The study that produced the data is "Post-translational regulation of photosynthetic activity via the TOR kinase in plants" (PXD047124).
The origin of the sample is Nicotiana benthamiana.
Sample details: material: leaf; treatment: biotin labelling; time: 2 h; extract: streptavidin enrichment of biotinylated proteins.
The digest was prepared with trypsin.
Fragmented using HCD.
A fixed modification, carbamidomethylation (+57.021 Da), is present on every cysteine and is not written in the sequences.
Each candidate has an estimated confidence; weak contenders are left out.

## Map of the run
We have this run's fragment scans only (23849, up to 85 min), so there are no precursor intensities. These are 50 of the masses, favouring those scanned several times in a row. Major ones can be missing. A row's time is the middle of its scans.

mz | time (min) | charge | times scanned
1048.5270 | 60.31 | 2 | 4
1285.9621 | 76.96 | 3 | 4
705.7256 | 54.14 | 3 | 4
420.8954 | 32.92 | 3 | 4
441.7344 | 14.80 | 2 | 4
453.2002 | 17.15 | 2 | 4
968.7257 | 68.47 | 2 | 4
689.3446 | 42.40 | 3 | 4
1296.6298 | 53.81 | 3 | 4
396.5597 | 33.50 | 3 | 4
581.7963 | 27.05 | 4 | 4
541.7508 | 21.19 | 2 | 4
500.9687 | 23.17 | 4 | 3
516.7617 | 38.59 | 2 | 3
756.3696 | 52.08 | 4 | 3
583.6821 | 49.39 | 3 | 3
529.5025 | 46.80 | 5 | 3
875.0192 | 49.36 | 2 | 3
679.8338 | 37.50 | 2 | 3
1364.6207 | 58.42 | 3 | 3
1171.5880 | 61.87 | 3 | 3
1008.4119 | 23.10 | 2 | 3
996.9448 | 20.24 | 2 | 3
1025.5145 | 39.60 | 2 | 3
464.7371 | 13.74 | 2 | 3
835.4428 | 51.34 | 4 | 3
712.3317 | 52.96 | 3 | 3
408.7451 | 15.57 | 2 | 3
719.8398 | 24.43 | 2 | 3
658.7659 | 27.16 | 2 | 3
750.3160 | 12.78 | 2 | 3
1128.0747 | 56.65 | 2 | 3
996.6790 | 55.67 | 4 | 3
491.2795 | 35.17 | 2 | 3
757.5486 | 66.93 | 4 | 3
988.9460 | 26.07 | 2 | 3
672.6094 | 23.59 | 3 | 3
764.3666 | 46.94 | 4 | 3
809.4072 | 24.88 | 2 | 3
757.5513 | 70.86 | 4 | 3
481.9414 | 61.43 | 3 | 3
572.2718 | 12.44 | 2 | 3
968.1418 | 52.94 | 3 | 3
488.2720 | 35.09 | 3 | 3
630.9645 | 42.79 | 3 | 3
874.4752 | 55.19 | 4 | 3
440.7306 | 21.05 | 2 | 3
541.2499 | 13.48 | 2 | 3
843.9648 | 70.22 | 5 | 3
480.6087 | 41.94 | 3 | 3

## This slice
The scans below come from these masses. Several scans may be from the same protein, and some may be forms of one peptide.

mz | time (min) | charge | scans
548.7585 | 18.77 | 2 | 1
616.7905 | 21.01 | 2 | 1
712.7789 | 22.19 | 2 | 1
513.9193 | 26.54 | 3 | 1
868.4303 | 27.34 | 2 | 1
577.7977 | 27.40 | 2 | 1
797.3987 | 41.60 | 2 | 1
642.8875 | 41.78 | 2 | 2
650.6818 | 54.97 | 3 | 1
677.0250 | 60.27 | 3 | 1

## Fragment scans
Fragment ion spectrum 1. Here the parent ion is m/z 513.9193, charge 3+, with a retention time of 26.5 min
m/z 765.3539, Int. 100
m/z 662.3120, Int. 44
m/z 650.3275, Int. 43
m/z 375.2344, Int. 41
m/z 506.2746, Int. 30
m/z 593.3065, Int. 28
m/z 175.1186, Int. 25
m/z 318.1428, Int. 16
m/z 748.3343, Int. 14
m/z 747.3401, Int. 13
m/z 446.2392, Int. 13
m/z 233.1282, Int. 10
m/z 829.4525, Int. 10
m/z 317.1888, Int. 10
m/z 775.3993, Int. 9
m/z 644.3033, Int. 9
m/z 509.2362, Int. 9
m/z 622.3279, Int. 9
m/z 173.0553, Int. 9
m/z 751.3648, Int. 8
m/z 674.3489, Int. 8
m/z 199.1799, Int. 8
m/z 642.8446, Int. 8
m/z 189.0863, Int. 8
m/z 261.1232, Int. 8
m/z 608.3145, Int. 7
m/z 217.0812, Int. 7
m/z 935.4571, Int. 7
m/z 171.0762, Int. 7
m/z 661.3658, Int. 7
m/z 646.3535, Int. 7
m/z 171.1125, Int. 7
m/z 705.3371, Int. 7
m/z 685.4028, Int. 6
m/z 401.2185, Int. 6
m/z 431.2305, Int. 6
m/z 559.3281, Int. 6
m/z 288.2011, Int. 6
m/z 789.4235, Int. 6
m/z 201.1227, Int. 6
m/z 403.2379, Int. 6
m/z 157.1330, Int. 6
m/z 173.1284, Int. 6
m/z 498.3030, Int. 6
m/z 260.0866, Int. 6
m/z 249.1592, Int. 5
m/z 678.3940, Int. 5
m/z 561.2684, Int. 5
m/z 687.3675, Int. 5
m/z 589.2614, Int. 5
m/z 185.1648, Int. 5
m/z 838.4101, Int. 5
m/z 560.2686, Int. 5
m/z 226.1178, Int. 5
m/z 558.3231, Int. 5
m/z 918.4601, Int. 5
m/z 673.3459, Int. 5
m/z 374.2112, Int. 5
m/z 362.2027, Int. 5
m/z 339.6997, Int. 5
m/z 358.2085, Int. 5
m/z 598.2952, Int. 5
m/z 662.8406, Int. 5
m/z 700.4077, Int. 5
Best match: TDKPYGIN[Deamidated]GSMSLR
Reliability: 0.99
Could also be: -
Source protein: Photosystem II 10 kDa polypeptide, chloroplastic (PSBR, Q40519, Nicotiana tabacum)
Peak annotations: 765.3539 (y7), 662.3120 (b6), 650.3275 (y6), 375.2344 (y3), 506.2746 (y4), 593.3065 (y5), 175.1186 (y1), 318.1428 (internal-PYG), 748.3343 (y7-NH3), 747.3401 (y7-H2O), 446.2392 (internal-KPYG), 233.1282 (internal-PY-CO), 775.3993 (b7), 644.3033 (b6-H2O), 173.0553 (internal-N[Deamidated]G), 189.0863 (a2), 261.1232 (internal-PY), 217.0812 (b2), 935.4571 (y9), 171.1125 (internal-GI), 431.2305 (internal-PYGI), 288.2011 (y2), 201.1227 (internal-SL), 173.1284 (internal-SL-CO), 260.0866 (internal-N[Deamidated]GS), 358.2085 (y3-NH3), 598.2952 (y11++)

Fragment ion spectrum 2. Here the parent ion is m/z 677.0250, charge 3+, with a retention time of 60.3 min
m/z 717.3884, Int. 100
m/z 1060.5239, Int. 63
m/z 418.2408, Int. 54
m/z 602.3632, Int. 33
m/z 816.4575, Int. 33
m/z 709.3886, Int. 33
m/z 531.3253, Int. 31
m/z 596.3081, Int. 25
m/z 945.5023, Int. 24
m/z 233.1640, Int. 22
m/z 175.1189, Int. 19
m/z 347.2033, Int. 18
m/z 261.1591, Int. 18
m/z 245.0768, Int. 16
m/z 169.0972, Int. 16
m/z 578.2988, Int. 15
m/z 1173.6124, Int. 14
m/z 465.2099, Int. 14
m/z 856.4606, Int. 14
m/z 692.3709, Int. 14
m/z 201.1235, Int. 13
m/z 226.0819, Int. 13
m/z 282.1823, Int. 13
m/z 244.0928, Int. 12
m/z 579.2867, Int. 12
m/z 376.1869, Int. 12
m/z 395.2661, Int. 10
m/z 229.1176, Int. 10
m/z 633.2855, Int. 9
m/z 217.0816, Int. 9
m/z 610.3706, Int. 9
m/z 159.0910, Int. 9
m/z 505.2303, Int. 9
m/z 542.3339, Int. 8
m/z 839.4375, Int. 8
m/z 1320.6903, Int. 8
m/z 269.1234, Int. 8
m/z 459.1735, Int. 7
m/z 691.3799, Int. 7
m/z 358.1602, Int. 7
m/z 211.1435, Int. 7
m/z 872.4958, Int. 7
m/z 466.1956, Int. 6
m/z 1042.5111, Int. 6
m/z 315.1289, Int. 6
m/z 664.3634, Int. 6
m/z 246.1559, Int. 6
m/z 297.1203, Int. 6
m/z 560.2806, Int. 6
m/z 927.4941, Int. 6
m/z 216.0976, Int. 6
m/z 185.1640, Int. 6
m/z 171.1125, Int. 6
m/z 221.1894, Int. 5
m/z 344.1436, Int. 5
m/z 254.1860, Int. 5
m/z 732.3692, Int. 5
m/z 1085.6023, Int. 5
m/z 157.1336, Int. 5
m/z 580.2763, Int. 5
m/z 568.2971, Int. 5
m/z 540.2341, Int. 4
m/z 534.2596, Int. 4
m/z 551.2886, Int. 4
Best match: ENAPAIIFIDEVDAIATAR
Reliability: 0.99
Could also be: -
Source protein: 26S proteasome regulatory subunit 6B homolog (LOC104228828, A0A1U7WYC7, Nicotiana sylvestris)
Peak annotations: 717.3884 (y7), 1060.5239 (y10), 418.2408 (y4), 602.3632 (y6), 816.4575 (y8), 709.3886 (b7), 531.3253 (y5), 596.3081 (b6), 945.5023 (y9), 233.1640 (internal-IF-CO), 175.1189 (y1), 347.2033 (y3), 261.1591 (internal-IF), 245.0768 (internal-DE), 169.0972 (internal-AP), 578.2988 (b6-H2O), 1173.6124 (y11), 465.2099 (b5-H2O), 856.4606 (b8), 201.1235 (internal-ID-CO), 226.0819 (b2-H2O), 282.1823 (internal-PAI), 244.0928 (b2), 376.1869 (internal-FID), 395.2661 (internal-PAII), 229.1176 (internal-ID), 217.0816 (internal-DE-CO), 505.2303 (internal-FIDE), 542.3339 (internal-PAIIF), 839.4375 (b8-NH3), 1320.6903 (y12), 459.1735 (internal-DEVD), 691.3799 (b7-H2O), 358.1602 (internal-IDE), 466.1956 (b5-NH3), 1042.5111 (y10-H2O), 315.1289 (b3), 246.1559 (y2), 297.1203 (b3-H2O), 927.4941 (y9-H2O), 216.0976 (a2), 344.1436 (internal-DEV)

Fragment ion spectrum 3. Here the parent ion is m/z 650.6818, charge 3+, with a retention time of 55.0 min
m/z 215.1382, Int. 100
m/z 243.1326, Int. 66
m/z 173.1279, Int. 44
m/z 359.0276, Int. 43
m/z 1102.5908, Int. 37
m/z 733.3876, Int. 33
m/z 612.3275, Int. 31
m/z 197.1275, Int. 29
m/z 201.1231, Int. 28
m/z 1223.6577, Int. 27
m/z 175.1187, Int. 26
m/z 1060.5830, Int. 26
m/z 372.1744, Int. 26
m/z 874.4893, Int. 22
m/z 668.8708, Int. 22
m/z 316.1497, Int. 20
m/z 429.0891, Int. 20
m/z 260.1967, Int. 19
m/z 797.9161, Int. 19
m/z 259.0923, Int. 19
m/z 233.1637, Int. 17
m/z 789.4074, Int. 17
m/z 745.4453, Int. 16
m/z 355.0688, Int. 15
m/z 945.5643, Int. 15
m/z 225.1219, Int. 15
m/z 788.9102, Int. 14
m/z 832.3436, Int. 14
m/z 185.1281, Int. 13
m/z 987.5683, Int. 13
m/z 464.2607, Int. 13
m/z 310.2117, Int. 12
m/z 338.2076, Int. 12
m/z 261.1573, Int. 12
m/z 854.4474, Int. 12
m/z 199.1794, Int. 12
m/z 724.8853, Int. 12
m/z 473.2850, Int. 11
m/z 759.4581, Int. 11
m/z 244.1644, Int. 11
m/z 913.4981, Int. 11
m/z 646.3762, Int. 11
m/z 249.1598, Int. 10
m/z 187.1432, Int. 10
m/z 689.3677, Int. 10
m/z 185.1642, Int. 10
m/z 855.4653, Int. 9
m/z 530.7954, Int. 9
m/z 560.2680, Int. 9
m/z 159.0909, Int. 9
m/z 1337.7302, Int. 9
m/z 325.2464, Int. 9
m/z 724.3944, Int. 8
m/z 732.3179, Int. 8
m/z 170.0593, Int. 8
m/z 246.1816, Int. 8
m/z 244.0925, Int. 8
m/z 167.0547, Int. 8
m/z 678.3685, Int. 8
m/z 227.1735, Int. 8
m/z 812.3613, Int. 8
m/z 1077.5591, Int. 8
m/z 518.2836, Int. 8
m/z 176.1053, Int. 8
Best match: ELLEEIYDSIVKEEIK
Reliability: 0.99
Could also be: -
Source protein: Brefeldin A-inhibited guanine nucleotide-exchange protein 5 (LOC104246226, A0A1U7YAZ8, Nicotiana sylvestris)
Peak annotations: 215.1382 (a2), 243.1326 (b2), 173.1279 (internal-SI-CO), 733.3876 (y12++), 612.3275 (y10++), 201.1231 (internal-SI), 1223.6577 (y10), 1060.5830 (y9), 372.1744 (internal-LEE), 668.8708 (y11++), 316.1497 (internal-DSI), 260.1967 (y2), 797.9161 (y13++), 259.0923 (internal-EE), 789.4074 (y13-NH3++), 745.4453 (y6), 945.5643 (y8), 225.1219 (b2-H2O), 788.9102 (y13-H2O++), 338.2076 (b3-H2O), 854.4474 (y14++), 199.1794 (internal-LL-CO), 724.8853 (y12-NH3++), 473.2850 (y8++), 646.3762 (y5), 530.7954 (y9++), 724.3944 (y12-H2O++), 227.1735 (internal-LL), 518.2836 (y4)

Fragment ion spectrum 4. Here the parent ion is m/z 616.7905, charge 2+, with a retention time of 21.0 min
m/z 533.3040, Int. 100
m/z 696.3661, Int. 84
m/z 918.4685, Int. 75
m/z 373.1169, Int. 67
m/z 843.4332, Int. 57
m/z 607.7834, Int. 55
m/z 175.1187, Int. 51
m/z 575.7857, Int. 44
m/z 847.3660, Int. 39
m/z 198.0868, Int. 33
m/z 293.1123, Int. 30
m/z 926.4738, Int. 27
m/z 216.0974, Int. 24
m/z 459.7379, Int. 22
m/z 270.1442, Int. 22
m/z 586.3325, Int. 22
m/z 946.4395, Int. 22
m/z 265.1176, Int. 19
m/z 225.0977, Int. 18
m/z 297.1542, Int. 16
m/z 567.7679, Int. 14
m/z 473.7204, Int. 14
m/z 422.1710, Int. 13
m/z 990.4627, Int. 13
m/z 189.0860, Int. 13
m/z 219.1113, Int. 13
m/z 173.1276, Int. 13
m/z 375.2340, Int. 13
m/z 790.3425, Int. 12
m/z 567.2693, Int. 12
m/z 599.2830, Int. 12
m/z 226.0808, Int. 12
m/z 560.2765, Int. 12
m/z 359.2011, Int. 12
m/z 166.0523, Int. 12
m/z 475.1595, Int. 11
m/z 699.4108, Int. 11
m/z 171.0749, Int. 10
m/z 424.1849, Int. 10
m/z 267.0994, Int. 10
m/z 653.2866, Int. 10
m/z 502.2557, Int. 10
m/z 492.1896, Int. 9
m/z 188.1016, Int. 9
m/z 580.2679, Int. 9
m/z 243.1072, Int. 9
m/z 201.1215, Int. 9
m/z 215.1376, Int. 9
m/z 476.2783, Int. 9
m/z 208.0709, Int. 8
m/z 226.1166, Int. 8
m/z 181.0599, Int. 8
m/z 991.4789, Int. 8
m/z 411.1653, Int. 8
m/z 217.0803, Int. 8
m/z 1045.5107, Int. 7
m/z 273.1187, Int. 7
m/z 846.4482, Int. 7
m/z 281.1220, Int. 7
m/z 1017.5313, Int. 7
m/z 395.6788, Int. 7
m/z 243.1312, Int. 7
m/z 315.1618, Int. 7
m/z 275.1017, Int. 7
Best match: QNM[Oxidation]FYGTTVR
Reliability: 0.99
Could also be: -
Source protein: Glycerol-3-phosphate 2-O-acyltransferase 4-like (LOC104243693, A0A1U7YDB2, Nicotiana sylvestris)
Peak annotations: 533.3040 (y5), 696.3661 (y6), 373.1169 (b3-NH3), 843.4332 (y7), 607.7834 (parent-H2O++), 175.1187 (y1), 926.4738 (y8-CH4SO), 225.0977 (b2-H2O), 990.4627 (y8), 375.2340 (y3), 226.0808 (b2-NH3), 243.1072 (b2), 476.2783 (y4)

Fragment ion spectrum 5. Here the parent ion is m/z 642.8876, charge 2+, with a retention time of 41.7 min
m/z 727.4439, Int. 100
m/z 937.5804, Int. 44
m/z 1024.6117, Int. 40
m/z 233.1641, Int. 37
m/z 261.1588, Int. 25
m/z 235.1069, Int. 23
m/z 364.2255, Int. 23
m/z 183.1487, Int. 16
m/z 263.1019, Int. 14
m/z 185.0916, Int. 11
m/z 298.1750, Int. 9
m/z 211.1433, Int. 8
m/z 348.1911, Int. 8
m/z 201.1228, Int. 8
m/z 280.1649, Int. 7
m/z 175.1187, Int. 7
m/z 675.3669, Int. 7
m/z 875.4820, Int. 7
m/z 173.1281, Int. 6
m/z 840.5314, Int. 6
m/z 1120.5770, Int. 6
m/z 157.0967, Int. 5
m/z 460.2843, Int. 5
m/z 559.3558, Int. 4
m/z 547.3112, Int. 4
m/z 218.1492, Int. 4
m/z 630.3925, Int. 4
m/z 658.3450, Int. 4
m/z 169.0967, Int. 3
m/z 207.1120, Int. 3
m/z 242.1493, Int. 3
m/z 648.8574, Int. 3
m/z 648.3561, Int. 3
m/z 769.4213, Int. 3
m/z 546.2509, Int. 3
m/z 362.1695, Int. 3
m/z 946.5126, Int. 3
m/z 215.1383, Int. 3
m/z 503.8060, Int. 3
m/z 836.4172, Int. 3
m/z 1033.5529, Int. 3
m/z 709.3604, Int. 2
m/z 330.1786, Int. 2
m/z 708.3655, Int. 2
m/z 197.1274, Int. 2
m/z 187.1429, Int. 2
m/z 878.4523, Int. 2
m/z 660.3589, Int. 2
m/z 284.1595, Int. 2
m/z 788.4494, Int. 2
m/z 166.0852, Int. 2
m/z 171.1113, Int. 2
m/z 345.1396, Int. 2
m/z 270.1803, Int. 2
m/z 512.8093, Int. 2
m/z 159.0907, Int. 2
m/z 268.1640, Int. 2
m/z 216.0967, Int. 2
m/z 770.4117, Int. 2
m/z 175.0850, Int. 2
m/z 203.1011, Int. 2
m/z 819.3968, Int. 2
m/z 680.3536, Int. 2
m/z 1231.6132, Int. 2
Best match: FLSPIPAVALTR
Reliability: 0.99
Could also be: -
Source protein: Glycerol-3-phosphate 2-O-acyltransferase 4-like (LOC104243693, A0A1U7YDB2, Nicotiana sylvestris)
Peak annotations: 727.4439 (y7), 937.5804 (y9), 1024.6117 (y10), 233.1641 (a2), 261.1588 (b2), 364.2255 (y7++), 183.1487 (internal-PI-CO), 185.0916 (internal-SP), 298.1750 (internal-LSP), 211.1433 (internal-PI), 348.1911 (b3), 201.1228 (internal-LS), 280.1649 (internal-LSP-H2O), 175.1187 (y1), 173.1281 (internal-LS-CO), 840.5314 (y8), 157.0967 (internal-SP-CO), 460.2843 (y4), 559.3558 (y5), 630.3925 (y6), 169.0967 (internal-PA), 242.1493 (internal-AVA), 215.1383 (internal-LT), 503.8060 (y10-H2O++), 330.1786 (b3-H2O), 197.1274 (internal-LT-H2O), 187.1429 (internal-LT-CO), 171.1113 (internal-AV), 512.8093 (y10++), 268.1640 (internal-PAV)

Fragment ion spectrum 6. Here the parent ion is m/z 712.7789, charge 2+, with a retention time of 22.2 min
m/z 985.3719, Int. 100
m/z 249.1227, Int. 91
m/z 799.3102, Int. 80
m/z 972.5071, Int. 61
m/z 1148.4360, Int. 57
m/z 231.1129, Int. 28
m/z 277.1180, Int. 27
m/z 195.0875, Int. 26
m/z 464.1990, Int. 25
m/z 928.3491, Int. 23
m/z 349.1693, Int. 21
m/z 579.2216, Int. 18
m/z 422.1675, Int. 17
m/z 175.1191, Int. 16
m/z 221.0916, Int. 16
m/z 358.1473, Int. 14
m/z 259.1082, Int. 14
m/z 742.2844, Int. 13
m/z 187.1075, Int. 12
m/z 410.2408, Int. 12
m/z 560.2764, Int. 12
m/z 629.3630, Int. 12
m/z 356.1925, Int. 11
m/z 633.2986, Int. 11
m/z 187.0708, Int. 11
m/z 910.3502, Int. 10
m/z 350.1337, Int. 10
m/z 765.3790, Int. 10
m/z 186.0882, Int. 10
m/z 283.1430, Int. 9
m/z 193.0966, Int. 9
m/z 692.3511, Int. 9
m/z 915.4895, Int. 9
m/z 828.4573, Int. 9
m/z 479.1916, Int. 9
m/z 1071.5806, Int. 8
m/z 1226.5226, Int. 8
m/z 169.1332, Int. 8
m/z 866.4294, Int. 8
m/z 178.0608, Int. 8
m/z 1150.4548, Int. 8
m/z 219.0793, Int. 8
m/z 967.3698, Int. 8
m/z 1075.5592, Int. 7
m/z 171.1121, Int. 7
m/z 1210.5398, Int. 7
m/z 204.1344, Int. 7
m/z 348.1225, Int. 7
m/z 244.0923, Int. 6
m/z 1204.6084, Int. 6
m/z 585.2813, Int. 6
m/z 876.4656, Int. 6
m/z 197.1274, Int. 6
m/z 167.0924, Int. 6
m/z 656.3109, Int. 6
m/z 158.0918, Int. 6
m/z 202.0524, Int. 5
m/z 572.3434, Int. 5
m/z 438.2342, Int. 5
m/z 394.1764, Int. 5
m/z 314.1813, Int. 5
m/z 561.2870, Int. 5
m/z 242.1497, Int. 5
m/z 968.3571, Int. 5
Best match: EFYGEGYDDSDK
Reliability: 0.99
Could also be: -
Source protein: UDP-glucuronate decarboxylase (LOC104217910, A0A1U7VER7, Nicotiana sylvestris)
Peak annotations: 985.3719 (y9), 249.1227 (a2), 799.3102 (y7), 1148.4360 (y10), 277.1180 (b2), 464.1990 (y4), 928.3491 (y8), 349.1693 (y3), 579.2216 (y5), 422.1675 (b3-H2O), 221.0916 (internal-YG), 259.1082 (b2-H2O), 742.2844 (y6), 187.0708 (internal-GE), 910.3502 (y8-H2O), 350.1337 (internal-YGE), 193.0966 (internal-YG-CO), 479.1916 (b4-H2O), 967.3698 (y9-H2O), 244.0923 (internal-GEG), 968.3571 (y9-NH3)

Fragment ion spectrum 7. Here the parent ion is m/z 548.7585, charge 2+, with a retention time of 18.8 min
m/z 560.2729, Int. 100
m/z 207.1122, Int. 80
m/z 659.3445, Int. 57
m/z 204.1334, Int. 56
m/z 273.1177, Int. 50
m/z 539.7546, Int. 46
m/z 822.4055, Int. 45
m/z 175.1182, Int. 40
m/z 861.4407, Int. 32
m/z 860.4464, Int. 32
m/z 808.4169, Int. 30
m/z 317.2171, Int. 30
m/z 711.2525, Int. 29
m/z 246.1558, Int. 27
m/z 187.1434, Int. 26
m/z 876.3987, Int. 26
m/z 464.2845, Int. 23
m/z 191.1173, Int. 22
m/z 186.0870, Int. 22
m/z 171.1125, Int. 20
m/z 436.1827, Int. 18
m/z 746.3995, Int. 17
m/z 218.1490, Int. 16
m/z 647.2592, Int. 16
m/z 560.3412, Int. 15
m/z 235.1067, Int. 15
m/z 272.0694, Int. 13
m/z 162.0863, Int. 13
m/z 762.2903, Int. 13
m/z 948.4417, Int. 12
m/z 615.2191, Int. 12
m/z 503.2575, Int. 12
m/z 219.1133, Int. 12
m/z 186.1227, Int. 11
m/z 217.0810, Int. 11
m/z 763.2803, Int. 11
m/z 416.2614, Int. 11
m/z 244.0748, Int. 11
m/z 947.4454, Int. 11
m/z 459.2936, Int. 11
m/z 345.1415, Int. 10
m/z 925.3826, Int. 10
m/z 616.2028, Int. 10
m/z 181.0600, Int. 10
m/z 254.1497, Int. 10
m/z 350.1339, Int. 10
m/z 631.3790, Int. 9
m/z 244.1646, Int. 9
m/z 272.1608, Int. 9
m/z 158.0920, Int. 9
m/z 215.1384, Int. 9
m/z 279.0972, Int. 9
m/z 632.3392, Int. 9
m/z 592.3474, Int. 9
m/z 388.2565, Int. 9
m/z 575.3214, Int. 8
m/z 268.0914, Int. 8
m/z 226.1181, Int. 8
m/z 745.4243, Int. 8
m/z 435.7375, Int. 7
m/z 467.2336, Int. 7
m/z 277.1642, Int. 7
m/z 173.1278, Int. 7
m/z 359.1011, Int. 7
Best match: QCSEQFLGK
Reliability: 0.99
Could also be: -
Source protein: Phosphomannomutase (PMM, Q1W375, Nicotiana benthamiana)
Peak annotations: 204.1334 (y2), 539.7546 (parent-H2O++), 808.4169 (y7), 317.2171 (y3), 464.2845 (y4), 272.0694 (b2-NH3), 762.2903 (b6-H2O), 615.2191 (b5-H2O), 186.1227 (y2-H2O), 345.1415 (internal-SEQ), 616.2028 (b5-NH3), 592.3474 (y5), 575.3214 (y5-NH3), 359.1011 (b3-NH3)

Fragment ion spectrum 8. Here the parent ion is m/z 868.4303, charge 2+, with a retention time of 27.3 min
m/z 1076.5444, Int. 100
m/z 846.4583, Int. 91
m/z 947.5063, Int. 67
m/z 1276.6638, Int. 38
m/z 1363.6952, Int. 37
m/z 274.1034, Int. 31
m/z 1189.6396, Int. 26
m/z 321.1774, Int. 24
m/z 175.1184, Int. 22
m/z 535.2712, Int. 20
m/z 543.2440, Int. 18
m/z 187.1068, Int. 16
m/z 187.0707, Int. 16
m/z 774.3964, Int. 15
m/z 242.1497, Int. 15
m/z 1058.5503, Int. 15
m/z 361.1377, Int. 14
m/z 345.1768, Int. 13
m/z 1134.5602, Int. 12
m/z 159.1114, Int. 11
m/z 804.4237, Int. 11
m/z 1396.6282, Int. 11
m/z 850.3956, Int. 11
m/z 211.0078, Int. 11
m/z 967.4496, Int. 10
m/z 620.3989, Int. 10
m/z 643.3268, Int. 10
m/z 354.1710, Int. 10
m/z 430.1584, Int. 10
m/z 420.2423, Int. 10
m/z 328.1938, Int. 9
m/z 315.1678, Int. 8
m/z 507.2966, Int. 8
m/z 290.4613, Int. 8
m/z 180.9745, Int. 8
Best match: VSGESSLETPTIDVSSK
Reliability: 0.50
Could also be: VSGESSIETPTIDVSSK, probability 0.50
Source protein: UDP-glucuronate decarboxylase (LOC104217910, A0A1U7VER7, Nicotiana sylvestris)
Peak annotations, assuming the first: 1076.5444 (y10), 846.4583 (y8), 947.5063 (y9), 1276.6638 (y12), 1363.6952 (y13), 274.1034 (internal-SGE), 1189.6396 (y11), 321.1774 (y3), 535.2712 (y5), 187.1068 (b2), 187.0707 (internal-GE), 1058.5503 (y10-H2O), 361.1377 (internal-SGES), 159.1114 (a2), 420.2423 (y4)

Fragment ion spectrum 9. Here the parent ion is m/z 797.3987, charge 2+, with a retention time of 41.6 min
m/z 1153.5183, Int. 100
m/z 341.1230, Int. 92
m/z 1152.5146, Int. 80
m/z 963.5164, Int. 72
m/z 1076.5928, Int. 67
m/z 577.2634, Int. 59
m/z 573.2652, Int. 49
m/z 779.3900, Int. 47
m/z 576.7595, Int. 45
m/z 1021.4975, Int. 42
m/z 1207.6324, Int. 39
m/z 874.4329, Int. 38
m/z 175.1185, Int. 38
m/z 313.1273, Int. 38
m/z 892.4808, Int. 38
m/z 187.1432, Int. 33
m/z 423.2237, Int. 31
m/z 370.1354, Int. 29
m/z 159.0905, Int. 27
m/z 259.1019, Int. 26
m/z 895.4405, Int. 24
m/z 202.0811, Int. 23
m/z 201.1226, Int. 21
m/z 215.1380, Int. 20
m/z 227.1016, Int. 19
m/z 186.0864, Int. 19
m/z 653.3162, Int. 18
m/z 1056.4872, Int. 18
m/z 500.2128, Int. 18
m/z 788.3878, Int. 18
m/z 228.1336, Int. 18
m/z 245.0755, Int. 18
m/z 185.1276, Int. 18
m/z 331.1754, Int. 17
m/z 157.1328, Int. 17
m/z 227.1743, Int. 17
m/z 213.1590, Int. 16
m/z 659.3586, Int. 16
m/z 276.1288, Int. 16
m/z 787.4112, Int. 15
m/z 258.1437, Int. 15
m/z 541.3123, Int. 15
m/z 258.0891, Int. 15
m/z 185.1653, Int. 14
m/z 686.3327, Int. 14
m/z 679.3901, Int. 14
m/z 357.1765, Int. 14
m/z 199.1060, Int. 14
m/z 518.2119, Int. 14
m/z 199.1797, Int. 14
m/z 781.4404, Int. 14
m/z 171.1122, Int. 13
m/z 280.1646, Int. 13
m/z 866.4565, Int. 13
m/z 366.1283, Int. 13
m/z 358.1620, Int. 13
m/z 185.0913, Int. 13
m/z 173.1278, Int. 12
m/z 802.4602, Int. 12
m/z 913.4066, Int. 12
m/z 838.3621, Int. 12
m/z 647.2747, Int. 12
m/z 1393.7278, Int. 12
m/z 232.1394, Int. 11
Best match: SNGQMLAINEIFEK
Reliability: 0.99
Could also be: -
Source protein: 60S ribosomal protein L18a (LOC104210311, A0A1U7V5H1, Nicotiana sylvestris)
Peak annotations: 963.5164 (y8), 1076.5928 (y9), 779.3900 (y6), 1207.6324 (y10), 892.4808 (y7), 423.2237 (y3), 370.1354 (b4-NH3), 259.1019 (b3), 202.0811 (b2), 788.3878 (parent-H2O++), 258.1437 (y2-H2O), 357.1765 (internal-INE)

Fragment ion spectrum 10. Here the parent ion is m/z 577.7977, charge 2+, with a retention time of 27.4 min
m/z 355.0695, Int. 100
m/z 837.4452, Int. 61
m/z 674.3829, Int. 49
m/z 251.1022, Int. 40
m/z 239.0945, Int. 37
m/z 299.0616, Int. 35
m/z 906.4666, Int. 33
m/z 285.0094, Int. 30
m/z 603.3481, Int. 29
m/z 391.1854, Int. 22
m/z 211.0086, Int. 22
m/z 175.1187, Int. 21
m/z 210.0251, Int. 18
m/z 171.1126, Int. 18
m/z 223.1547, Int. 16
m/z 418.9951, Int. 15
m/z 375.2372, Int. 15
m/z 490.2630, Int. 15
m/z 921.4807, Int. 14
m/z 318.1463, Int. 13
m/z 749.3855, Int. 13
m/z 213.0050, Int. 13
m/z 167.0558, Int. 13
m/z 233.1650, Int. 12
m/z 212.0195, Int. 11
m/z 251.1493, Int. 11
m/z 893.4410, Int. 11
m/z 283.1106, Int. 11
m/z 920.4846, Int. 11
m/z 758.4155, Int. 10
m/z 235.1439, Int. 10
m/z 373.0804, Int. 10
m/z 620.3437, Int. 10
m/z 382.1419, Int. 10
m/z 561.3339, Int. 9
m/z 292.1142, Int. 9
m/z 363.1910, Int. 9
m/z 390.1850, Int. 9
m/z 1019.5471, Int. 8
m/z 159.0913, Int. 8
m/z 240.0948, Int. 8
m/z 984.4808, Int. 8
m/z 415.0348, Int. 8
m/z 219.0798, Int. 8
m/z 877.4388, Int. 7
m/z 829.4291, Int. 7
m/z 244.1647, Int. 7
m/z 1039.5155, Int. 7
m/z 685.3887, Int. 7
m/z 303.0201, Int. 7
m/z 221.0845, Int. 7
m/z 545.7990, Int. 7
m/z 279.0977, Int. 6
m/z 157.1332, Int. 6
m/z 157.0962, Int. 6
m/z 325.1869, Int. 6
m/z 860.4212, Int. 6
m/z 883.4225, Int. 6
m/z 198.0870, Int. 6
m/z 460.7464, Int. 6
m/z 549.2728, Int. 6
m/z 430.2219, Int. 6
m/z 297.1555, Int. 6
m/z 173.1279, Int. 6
Best match: VAM[Oxidation]YAIDSLR
Reliability: 0.99
Could also be: -
Source protein: Brefeldin A-inhibited guanine nucleotide-exchange protein 5 (LOC104246226, A0A1U7YAZ8, Nicotiana sylvestris)
Peak annotations: 837.4452 (y7), 674.3829 (y6), 603.3481 (y5), 175.1187 (y1), 171.1126 (b2), 375.2372 (y3), 490.2630 (y4), 318.1463 (b3), 920.4846 (y8-CH4SO), 382.1419 (internal-AM[Oxidation]Y), 984.4808 (y8), 545.7990 (parent-CH4SO++)

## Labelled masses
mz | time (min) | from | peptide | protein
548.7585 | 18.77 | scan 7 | QCSEQFLGK | PMM
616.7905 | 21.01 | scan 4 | QNM[Oxidation]FYGTTVR | Glycerol-3-phosphate 2-O-acyltransferase 4-like (A0A1U7YDB2)
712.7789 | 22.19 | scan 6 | EFYGEGYDDSDK | UDP-glucuronate decarboxylase (A0A1U7VER7)
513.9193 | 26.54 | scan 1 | TDKPYGIN[Deamidated]GSMSLR | PSBR
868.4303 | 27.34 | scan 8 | VSGESSLETPTIDVSSK (I or L uncertain) | UDP-glucuronate decarboxylase (A0A1U7VER7)
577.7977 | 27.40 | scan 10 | VAM[Oxidation]YAIDSLR | Brefeldin A-inhibited guanine nucleotide-exchange protein 5 (A0A1U7YAZ8)
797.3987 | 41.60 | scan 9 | SNGQMLAINEIFEK | 60S ribosomal protein L18a (A0A1U7V5H1)
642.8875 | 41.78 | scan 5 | FLSPIPAVALTR | Glycerol-3-phosphate 2-O-acyltransferase 4-like (A0A1U7YDB2)
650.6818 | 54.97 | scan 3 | ELLEEIYDSIVKEEIK | Brefeldin A-inhibited guanine nucleotide-exchange protein 5 (A0A1U7YAZ8)
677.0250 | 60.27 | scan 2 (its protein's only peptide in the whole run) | ENAPAIIFIDEVDAIATAR | 26S proteasome regulatory subunit 6B homolog (A0A1U7WYC7) (rests on one peptide)

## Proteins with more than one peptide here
- Scans 3 and 10: 2 peptides of Brefeldin A-inhibited guanine nucleotide-exchange protein 5 (LOC104246226, A0A1U7YAZ8, Nicotiana sylvestris). These scans cover residues 765-780 and 1078-1087 of its 1575 residues.
- Scans 4 and 5: 2 peptides of Glycerol-3-phosphate 2-O-acyltransferase 4-like (LOC104243693, A0A1U7YDB2, Nicotiana sylvestris). These scans cover residues 342-353 and 408-417 of its 501 residues.
- Scans 6 and 8: 2 peptides of UDP-glucuronate decarboxylase (LOC104217910, A0A1U7VER7, Nicotiana sylvestris). These scans cover residues 309-337 of its 386 residues.